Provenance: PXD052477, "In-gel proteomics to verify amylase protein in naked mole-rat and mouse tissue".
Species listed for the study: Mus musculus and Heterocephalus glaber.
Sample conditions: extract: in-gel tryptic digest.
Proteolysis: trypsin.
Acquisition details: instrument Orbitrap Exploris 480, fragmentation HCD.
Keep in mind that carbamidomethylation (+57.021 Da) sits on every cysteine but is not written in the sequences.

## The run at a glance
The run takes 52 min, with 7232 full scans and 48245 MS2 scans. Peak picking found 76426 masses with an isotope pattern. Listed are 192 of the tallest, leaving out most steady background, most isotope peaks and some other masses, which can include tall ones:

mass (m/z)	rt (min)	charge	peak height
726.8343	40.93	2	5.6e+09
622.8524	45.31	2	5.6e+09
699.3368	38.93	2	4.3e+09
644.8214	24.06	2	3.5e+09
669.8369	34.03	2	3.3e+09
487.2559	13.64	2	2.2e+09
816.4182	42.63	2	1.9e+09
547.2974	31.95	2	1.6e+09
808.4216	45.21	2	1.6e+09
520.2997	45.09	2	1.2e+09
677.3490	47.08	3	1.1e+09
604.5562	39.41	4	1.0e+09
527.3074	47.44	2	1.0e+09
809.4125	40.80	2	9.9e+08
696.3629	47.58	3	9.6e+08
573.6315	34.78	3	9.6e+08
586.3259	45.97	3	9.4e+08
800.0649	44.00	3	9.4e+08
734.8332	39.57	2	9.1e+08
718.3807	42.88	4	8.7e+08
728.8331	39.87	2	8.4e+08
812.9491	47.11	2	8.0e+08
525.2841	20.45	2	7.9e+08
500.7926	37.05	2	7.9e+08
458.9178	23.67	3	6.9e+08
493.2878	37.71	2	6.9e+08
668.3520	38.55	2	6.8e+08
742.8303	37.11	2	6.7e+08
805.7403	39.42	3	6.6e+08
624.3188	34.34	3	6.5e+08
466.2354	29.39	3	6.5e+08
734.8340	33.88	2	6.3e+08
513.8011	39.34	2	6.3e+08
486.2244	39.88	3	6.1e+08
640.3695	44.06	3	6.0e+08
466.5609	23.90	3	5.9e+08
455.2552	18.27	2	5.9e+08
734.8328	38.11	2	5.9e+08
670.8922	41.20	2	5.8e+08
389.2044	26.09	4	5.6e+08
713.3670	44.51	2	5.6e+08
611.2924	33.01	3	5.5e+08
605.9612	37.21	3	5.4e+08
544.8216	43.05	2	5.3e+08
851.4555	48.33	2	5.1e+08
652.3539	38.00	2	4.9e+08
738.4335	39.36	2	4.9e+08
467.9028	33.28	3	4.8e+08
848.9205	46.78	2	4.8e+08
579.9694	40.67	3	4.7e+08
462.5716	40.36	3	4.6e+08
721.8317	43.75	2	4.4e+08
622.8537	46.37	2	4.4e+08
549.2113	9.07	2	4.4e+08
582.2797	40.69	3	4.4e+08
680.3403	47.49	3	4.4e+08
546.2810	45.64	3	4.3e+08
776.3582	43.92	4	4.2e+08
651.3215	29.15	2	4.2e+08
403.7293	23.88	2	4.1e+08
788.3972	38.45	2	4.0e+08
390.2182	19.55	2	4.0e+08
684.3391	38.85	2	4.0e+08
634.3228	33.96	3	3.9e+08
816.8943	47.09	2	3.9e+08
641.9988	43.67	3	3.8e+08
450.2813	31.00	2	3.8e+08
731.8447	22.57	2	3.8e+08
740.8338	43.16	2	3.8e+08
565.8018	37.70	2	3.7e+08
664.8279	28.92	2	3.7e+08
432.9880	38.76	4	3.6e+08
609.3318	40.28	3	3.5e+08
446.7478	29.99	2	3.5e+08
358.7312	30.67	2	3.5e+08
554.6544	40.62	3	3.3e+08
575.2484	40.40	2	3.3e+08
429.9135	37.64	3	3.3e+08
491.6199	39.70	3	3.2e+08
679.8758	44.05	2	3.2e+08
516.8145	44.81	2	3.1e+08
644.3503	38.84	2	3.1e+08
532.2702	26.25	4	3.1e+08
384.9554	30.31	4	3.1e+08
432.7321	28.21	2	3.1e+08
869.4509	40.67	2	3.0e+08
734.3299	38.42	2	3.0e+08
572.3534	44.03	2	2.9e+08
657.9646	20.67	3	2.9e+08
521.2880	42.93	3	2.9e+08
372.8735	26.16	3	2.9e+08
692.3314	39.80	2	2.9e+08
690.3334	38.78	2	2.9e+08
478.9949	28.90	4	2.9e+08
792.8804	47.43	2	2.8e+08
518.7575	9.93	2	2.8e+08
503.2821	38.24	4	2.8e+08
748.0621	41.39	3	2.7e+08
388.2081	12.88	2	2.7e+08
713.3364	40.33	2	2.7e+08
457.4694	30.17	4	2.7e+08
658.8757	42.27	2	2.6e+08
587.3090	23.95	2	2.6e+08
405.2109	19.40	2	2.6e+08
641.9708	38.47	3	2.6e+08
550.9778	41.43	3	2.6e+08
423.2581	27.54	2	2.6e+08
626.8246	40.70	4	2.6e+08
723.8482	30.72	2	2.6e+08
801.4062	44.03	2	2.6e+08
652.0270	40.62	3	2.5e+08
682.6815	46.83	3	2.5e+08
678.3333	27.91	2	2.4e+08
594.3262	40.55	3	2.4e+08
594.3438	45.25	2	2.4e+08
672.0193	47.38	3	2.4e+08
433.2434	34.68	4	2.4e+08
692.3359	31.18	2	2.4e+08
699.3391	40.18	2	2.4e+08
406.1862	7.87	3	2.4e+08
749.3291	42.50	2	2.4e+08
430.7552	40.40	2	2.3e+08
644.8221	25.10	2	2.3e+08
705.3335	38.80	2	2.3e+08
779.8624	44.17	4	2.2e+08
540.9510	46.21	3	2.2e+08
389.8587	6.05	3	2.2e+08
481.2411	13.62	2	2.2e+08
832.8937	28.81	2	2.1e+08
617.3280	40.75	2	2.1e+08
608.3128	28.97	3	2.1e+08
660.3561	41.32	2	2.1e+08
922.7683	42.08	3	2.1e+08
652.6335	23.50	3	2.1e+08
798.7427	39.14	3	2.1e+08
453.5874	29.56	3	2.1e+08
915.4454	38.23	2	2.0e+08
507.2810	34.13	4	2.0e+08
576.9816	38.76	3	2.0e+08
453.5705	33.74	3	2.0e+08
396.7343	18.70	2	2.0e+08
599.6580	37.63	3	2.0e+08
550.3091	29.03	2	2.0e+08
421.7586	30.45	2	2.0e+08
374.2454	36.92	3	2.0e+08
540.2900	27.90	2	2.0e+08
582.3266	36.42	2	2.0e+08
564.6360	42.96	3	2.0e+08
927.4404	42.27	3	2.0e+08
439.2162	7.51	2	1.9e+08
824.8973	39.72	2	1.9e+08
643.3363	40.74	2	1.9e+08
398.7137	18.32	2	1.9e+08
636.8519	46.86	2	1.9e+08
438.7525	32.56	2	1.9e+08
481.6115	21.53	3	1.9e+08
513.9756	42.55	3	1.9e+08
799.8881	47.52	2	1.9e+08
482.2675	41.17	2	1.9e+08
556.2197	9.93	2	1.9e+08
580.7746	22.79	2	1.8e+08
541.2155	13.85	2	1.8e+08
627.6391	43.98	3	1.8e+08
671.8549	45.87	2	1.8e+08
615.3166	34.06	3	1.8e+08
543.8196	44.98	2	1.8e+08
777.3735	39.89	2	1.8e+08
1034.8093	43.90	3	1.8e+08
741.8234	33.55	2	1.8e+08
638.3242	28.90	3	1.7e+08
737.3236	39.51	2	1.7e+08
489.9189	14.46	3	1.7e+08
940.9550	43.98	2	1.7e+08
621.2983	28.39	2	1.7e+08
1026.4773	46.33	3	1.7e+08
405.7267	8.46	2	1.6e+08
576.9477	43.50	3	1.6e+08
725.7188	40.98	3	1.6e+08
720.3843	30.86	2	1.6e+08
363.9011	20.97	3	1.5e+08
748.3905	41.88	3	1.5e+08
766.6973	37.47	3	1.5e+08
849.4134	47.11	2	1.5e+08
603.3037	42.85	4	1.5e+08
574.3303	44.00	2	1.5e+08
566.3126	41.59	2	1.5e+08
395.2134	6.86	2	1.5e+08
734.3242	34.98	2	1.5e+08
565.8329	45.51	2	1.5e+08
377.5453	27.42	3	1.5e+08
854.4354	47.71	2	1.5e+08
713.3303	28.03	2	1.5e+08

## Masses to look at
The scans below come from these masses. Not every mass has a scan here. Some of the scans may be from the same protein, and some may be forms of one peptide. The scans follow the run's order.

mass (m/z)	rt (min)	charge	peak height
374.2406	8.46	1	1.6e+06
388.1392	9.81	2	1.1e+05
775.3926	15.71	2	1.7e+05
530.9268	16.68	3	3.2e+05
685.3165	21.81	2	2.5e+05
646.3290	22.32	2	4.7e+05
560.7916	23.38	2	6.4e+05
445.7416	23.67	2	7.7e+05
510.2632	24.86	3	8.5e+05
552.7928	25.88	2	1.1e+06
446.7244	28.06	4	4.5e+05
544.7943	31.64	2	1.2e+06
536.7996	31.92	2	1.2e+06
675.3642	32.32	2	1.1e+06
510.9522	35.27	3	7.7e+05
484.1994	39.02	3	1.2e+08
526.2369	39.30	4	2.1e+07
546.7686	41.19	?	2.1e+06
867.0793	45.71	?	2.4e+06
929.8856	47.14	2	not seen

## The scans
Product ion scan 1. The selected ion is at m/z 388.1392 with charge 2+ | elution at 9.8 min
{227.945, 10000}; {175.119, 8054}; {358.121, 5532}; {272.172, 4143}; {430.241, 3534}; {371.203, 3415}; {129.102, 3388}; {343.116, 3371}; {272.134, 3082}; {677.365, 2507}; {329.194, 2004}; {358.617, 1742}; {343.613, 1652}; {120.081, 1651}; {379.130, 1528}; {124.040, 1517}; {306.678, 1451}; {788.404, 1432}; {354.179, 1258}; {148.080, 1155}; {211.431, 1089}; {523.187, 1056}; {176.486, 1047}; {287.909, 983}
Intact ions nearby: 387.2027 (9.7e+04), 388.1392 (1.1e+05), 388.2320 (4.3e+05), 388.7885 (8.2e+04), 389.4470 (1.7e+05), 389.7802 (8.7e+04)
Suggested sequence: no reliable match

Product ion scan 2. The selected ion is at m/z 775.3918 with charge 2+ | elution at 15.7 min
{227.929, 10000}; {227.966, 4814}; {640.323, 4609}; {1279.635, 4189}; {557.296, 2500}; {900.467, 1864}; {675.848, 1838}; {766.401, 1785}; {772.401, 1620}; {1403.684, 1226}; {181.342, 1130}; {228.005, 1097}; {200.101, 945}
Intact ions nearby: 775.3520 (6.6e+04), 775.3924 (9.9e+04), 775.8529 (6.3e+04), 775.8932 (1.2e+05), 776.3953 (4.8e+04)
Suggested sequence: QAAPGPQQSQPPTSR
ID confidence: fairly confident, 90%
From: Protein bassoon (Bsn, A0AAX6NPD9, Heterocephalus glaber)
Explained peaks:
200.101: b2
557.296: y5
640.323: y12++
675.848: y13++
772.401: y7
900.467: y8
1279.635: y12
1403.684: y14-H2O

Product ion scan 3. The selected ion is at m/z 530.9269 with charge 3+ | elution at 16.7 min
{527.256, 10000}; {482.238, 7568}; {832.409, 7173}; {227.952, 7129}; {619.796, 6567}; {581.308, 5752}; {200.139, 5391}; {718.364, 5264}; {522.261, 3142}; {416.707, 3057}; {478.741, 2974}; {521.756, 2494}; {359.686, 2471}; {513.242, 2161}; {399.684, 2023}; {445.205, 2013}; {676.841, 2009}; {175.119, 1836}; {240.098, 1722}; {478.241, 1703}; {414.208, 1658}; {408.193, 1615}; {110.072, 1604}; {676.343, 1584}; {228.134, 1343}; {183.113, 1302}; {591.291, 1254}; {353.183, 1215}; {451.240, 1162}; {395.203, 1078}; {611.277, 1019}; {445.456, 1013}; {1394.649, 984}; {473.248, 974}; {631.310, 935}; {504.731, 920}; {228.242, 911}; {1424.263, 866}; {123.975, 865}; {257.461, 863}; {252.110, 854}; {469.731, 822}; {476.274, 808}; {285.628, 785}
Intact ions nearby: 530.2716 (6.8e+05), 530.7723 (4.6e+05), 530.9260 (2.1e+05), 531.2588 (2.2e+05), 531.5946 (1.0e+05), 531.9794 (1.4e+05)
Suggested sequence: [-17.0265]-QQLGQPEHTERER
ID confidence: fairly confident, 95%
From: Vasodilator-stimulated phosphoprotein (Vasp, A0AAX6QJR5, Heterocephalus glaber)
Explained peaks:
110.072: imm(H)
175.119: y1
240.098: b2
353.183: b3
414.208: y6++
469.731: y7-H2O++
527.256: y8++
591.291: y9++
611.277: y10-NH3++
619.796: y10++
676.343: y11++
676.841: y11++ isotope
Probably co-isolated: NLNHVSYGR, charge 2, m/z 530.27; its peaks: b2 228.134, y3 395.203, y4 482.238, y5 581.308, y6 718.364, y7 832.409

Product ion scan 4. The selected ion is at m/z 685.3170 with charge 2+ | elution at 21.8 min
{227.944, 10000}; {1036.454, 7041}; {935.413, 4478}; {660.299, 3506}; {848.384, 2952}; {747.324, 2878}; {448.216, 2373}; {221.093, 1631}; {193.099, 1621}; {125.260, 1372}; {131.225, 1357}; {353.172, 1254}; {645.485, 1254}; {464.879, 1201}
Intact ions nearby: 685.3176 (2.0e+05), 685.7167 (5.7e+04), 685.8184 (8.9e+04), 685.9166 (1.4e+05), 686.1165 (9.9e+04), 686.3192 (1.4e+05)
Suggested sequence: GYITSTSPDGSER
ID confidence: confident, 99%
From: Protein bassoon (Bsn, A0AAX6NPD9, Heterocephalus glaber)
Explained peaks:
193.099: a2
221.093: b2
448.216: y4
660.299: y6
747.324: y7
848.384: y8
935.413: y9
1036.454: y10

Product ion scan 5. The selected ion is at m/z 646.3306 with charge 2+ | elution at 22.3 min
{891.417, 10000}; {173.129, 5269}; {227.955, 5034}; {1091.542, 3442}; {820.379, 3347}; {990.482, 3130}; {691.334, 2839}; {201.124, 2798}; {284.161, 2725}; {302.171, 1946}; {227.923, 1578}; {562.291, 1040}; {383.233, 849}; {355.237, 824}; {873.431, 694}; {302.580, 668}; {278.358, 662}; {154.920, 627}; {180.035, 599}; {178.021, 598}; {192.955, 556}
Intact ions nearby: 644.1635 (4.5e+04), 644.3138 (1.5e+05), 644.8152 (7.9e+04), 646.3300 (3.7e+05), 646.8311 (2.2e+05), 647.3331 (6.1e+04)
Suggested sequence: SLTVAEEQTASR
ID confidence: confident, 99%
From: Microtubule-associated protein (Map4, A0AAX6QXZ1, Heterocephalus glaber)
Explained peaks:
173.129: a2
201.124: b2
284.161: b3-H2O
302.171: b3
383.233: b4-H2O
562.291: y5
691.334: y6
820.379: y7
891.417: y8
990.482: y9
1091.542: y10

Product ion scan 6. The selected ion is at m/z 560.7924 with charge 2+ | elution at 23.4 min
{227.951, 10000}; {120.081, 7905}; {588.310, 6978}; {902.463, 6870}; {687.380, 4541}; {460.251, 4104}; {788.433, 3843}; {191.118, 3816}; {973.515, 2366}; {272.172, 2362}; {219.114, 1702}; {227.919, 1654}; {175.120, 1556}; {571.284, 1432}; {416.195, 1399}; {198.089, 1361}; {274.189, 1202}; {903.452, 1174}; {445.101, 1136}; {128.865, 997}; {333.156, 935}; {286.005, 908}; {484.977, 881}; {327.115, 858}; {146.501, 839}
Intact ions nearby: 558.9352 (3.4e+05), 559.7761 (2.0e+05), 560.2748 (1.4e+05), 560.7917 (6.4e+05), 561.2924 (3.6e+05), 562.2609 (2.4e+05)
Suggested sequence: FANTVQGEVR
ID confidence: confident, 99%
From: Ketimine reductase mu-crystallin (Crym, G5BV92, Heterocephalus glaber)
Explained peaks:
120.081: imm(F)
175.120: y1
191.118: a2
219.114: b2
274.189: y2
333.156: b3
416.195: b4-H2O
460.251: y4
571.284: y5-NH3
588.310: y5
687.380: y6
788.433: y7
902.463: y8
973.515: y9

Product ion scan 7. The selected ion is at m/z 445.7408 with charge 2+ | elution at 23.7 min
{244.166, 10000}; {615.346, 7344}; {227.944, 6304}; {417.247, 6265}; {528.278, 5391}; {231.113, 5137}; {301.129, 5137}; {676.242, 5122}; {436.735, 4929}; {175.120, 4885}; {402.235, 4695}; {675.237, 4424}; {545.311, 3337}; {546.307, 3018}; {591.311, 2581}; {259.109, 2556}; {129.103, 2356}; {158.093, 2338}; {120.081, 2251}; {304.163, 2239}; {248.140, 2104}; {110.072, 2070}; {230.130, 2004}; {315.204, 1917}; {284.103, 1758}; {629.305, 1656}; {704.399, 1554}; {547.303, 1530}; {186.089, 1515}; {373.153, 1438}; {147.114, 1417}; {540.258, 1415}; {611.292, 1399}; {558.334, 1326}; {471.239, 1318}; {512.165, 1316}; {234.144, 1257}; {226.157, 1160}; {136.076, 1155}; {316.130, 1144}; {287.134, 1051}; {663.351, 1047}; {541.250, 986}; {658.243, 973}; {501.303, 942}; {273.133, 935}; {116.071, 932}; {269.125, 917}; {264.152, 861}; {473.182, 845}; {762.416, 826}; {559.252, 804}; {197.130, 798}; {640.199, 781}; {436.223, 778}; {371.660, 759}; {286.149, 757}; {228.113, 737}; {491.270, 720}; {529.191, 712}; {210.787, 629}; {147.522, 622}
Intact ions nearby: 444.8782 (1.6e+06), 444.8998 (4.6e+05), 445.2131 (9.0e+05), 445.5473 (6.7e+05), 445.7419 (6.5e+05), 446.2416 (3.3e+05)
Suggested sequence: QFGGVSAPK
ID confidence: confident, 99%
From: Neurosecretory protein VGF (Vgf, A0AAX6QRF4, Heterocephalus glaber)
Explained peaks:
120.081: imm(F)
129.103: y1-H2O
147.114: y1
226.157: y2-H2O
244.166: y2
248.140: a2
259.109: b2-NH3
315.204: y3
316.130: b3-NH3
373.153: b4-NH3
402.235: y4
436.735: precursor-H2O++
471.239: b5-H2O
501.303: y5
558.334: y6
559.252: b6-NH3
615.346: y7
629.305: b7-H2O
762.416: y8

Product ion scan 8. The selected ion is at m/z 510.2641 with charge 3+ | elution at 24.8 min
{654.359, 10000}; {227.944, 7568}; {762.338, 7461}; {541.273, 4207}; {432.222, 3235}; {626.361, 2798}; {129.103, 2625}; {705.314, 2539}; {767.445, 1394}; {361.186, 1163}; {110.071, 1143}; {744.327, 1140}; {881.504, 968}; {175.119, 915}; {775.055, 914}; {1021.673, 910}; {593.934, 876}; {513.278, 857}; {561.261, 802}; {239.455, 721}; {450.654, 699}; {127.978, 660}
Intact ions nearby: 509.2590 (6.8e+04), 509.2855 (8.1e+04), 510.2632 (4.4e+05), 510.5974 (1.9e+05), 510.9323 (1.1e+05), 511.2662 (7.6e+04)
Suggested sequence: RPESALLGGSEAGER
ID confidence: confident, 99%
From: Neurosecretory protein VGF (Vgf, A0AAX6QRF4, Heterocephalus glaber)
Explained peaks:
175.119: y1
361.186: y3
432.222: y4
513.278: a5
541.273: b5
561.261: y5
626.361: a6
654.359: b6
705.314: y7
744.327: y8-H2O
762.338: y8
767.445: b7

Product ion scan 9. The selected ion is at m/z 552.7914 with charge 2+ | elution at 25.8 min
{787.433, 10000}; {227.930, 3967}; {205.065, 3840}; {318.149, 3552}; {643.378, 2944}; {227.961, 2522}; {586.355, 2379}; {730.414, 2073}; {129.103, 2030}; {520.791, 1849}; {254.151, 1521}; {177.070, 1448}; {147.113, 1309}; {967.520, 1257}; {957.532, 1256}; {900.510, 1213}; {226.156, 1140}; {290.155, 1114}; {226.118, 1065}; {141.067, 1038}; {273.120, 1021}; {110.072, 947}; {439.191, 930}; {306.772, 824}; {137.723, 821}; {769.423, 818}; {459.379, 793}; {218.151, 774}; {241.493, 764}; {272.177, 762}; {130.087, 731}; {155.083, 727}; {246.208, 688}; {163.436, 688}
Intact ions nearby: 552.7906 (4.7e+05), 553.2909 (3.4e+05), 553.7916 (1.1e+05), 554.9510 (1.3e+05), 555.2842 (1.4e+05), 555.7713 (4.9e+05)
Suggested sequence: M[+15.9949]GLGSGPGTLAK
ID confidence: confident, 99%
From: Protein bassoon (Bsn, A0AAX6NPD9, Heterocephalus glaber)
Explained peaks:
129.103: y1-H2O
130.087: y1-NH3
141.067: b2-CH4SO
147.113: y1
155.083: int. GP
177.070: a2
205.065: b2
218.151: y2
254.151: b3-CH4SO
290.155: a3
318.149: b3
520.791: precursor-CH4SO++
586.355: y6
643.378: y7
730.414: y8
769.423: y9-H2O
787.433: y9
900.510: y10
957.532: y11

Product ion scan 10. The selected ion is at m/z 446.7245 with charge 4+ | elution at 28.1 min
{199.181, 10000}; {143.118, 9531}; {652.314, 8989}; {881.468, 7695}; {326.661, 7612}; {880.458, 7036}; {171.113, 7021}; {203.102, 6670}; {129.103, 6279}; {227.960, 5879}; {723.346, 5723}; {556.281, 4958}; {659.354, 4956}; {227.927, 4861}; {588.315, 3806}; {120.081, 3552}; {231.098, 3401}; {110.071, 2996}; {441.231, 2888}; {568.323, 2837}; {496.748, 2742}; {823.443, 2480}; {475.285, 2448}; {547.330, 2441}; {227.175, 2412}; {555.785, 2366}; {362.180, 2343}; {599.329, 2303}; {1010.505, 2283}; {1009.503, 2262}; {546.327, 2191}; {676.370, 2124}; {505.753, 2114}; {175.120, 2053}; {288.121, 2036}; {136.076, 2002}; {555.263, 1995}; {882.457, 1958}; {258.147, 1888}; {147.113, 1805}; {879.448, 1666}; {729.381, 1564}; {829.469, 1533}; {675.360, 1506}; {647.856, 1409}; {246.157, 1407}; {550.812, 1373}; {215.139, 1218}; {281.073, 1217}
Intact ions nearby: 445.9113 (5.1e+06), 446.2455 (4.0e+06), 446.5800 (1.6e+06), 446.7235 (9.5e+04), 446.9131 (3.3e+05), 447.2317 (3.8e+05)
Suggested sequence: unknown

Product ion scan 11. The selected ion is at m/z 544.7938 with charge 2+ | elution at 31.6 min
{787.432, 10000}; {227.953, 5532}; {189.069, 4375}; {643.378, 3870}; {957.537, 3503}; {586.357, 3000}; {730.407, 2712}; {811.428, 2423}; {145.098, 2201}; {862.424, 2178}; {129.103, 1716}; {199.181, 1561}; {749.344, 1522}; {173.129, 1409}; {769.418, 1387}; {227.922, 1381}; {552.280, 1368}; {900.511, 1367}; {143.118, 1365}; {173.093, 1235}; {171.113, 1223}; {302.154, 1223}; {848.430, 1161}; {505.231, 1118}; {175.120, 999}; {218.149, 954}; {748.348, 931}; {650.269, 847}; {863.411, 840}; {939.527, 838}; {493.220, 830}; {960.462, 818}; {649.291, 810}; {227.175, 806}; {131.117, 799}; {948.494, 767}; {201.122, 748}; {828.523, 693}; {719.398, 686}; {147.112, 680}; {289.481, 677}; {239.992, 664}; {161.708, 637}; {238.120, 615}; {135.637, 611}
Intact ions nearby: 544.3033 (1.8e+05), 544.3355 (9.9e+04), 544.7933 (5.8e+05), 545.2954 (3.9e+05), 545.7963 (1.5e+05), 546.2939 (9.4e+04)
Against scan 9, the neutral mass is about 16.00 Da lighter. The peaks in common include that scan's y1, y2, y6, y7, y8, y9, y10 and y11. Shifted by that mass: scan 9's b2 to 189.069, b3 to 302.154.
Suggested sequence: MGLGSGPGTLAK
ID confidence: confident, 99%
From: Protein bassoon (Bsn, A0AAX6NPD9, Heterocephalus glaber)
Explained peaks:
129.103: y1-H2O
143.118: int. GL-CO
147.112: y1
171.113: int. GL
189.069: b2
201.122: y2-NH3
218.149: y2
302.154: b3
586.357: y6
643.378: y7
730.407: y8
769.418: y9-H2O
787.432: y9
900.511: y10
939.527: y11-H2O
957.537: y11

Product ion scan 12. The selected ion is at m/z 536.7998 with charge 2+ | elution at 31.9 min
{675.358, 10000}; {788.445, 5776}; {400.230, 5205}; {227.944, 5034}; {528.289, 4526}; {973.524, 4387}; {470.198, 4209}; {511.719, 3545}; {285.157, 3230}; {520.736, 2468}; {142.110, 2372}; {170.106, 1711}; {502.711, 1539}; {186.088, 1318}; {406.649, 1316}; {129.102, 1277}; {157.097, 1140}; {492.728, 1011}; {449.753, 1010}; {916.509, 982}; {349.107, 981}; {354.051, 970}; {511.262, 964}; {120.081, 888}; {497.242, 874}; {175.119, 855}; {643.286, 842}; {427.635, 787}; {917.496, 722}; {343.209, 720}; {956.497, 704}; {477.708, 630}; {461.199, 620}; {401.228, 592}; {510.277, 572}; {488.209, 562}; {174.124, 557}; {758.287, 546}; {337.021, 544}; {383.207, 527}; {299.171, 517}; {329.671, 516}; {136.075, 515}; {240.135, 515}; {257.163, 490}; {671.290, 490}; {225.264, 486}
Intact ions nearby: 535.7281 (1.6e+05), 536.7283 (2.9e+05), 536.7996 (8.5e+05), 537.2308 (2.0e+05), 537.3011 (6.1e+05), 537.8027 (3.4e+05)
Suggested sequence: VGQLFQGPAR
ID confidence: confident, 99%
From: Protein bassoon (Bsn, A0AAX6NPD9, Heterocephalus glaber)
Explained peaks:
120.081: imm(F)
129.102: a2
157.097: b2
175.119: y1
186.088: int. GQ
257.163: a3
285.157: b3
299.171: int. GQL
329.671: y6-NH3++
343.209: y3
383.207: y4-NH3
400.230: y4
511.262: y5-NH3
528.289: y5
675.358: y6
788.445: y7
916.509: y8
956.497: y9-NH3
973.524: y9

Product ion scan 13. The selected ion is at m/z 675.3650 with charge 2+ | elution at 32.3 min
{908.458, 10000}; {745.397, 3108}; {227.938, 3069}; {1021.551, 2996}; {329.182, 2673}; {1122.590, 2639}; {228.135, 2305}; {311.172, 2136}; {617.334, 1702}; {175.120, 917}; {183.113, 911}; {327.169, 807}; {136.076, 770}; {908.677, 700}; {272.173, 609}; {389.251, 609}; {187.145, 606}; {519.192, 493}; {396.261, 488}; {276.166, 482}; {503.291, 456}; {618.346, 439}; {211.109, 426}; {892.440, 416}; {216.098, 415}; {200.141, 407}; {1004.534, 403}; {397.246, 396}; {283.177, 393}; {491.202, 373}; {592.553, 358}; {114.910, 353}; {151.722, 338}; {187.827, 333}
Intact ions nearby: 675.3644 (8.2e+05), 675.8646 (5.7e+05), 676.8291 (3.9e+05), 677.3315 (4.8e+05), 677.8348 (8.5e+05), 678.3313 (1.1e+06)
Suggested sequence: LNTIYQNNLTR
ID confidence: confident, 99%
From: Glutathione reductase (Gsr, A0AAX6PNI8, Heterocephalus glaber)
Explained peaks:
136.076: imm(Y)
175.120: y1
200.141: a2
211.109: b2-NH3
216.098: int. NT
228.135: b2
276.166: y2
311.172: b3-H2O
329.182: b3
389.251: y3
503.291: y4
617.334: y5
745.397: y6
908.458: y7
1021.551: y8
1122.590: y9

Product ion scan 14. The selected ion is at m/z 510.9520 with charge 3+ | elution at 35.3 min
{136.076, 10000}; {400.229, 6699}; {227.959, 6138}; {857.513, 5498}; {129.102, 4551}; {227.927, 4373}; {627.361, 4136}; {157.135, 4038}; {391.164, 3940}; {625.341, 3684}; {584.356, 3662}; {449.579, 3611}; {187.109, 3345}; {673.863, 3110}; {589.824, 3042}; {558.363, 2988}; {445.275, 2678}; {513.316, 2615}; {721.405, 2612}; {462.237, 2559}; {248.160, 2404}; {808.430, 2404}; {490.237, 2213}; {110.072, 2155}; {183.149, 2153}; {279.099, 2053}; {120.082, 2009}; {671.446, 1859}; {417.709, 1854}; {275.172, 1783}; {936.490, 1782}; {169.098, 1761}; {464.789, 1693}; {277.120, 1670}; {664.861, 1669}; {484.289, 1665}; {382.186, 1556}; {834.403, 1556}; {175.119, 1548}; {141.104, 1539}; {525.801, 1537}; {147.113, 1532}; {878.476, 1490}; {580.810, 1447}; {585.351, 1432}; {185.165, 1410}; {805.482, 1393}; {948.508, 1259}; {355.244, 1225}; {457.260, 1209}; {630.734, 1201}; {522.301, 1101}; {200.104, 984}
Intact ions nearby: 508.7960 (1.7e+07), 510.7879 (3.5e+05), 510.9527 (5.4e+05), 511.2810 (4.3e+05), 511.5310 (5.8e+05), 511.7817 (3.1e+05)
Suggested sequence: AIPAELQSHALPGAR
ID confidence: confident, 99%
From: Protein bassoon (Bsn, A0AAX6NPD9, Heterocephalus glaber)
Explained peaks:
110.072: imm(H)
157.135: a2
175.119: y1
400.229: y4
449.579: y13+++
513.316: y5
580.810: y11-H2O++
584.356: y6
589.824: y11++
625.341: y12++
664.861: y13-H2O++
673.863: y13++
721.405: y7
808.430: y8
936.490: y9

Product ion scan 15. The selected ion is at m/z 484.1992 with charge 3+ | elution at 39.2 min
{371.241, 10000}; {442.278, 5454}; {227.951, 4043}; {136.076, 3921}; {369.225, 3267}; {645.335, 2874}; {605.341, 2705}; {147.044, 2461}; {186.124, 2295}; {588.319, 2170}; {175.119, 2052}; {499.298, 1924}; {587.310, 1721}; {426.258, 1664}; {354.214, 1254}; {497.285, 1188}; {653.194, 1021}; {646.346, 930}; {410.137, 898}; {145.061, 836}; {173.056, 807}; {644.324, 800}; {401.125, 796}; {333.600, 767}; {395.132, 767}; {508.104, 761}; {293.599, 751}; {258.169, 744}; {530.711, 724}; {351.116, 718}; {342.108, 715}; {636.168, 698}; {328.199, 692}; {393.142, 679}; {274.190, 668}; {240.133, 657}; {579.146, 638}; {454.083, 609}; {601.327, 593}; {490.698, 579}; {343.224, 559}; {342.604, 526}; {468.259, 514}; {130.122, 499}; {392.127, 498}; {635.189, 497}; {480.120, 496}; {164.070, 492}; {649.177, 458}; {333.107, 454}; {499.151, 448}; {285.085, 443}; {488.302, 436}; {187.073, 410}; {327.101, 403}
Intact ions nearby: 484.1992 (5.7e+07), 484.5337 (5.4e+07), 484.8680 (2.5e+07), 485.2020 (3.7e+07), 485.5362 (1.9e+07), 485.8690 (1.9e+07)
Suggested sequence: no reliable match

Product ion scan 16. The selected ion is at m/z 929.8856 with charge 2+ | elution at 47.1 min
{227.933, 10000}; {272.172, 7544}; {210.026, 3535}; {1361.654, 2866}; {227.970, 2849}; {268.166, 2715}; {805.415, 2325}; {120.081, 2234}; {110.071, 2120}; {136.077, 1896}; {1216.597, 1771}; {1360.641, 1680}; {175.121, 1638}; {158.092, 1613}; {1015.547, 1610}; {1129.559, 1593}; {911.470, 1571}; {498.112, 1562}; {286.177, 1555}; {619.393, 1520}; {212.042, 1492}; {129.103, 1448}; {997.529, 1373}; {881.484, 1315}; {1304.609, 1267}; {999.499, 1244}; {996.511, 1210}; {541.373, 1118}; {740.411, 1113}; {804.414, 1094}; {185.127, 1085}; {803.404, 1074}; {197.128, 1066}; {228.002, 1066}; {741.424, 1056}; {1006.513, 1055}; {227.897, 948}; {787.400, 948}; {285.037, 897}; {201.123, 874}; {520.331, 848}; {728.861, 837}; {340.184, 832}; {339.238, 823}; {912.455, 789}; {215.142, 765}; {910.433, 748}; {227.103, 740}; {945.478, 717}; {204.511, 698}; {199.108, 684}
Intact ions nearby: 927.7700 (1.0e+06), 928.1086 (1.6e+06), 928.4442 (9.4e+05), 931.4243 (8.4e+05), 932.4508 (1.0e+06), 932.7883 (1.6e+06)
Suggested sequence: no reliable match

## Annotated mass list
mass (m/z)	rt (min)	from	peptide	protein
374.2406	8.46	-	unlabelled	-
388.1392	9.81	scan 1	unlabelled	-
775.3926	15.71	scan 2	QAAPGPQQSQPPTSR	Bsn
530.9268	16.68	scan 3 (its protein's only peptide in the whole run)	[-17.0265]-QQLGQPEHTERER	Vasp (rests on one peptide)
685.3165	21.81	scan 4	GYITSTSPDGSER	Bsn
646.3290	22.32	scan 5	SLTVAEEQTASR	Map4
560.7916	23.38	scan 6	FANTVQGEVR	Crym
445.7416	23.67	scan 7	QFGGVSAPK	Vgf
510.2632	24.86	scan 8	RPESALLGGSEAGER	Vgf
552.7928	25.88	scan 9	M[+15.9949]GLGSGPGTLAK	Bsn
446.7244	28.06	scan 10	unlabelled	-
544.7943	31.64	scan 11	MGLGSGPGTLAK	Bsn
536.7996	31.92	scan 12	VGQLFQGPAR	Bsn
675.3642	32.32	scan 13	LNTIYQNNLTR	Gsr
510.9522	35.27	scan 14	AIPAELQSHALPGAR	Bsn
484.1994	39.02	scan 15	unlabelled	-
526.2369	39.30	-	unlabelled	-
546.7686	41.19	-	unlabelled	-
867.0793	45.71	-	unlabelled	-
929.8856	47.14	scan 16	unlabelled	-

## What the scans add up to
- Scans 2, 4, 9, 11, 12 and 14: 5 peptides of Protein bassoon (Bsn, A0AAX6NPD9, Heterocephalus glaber). These scans cover residues 410-421, 1394-1406, 1845-1859, 2002-2011 and 3755-3769 of its 3931 residues.
- Scans 7 and 8: 2 peptides of Neurosecretory protein VGF (Vgf, A0AAX6QRF4, Heterocephalus glaber). These scans cover residues 247-255 and 281-295 of its 617 residues.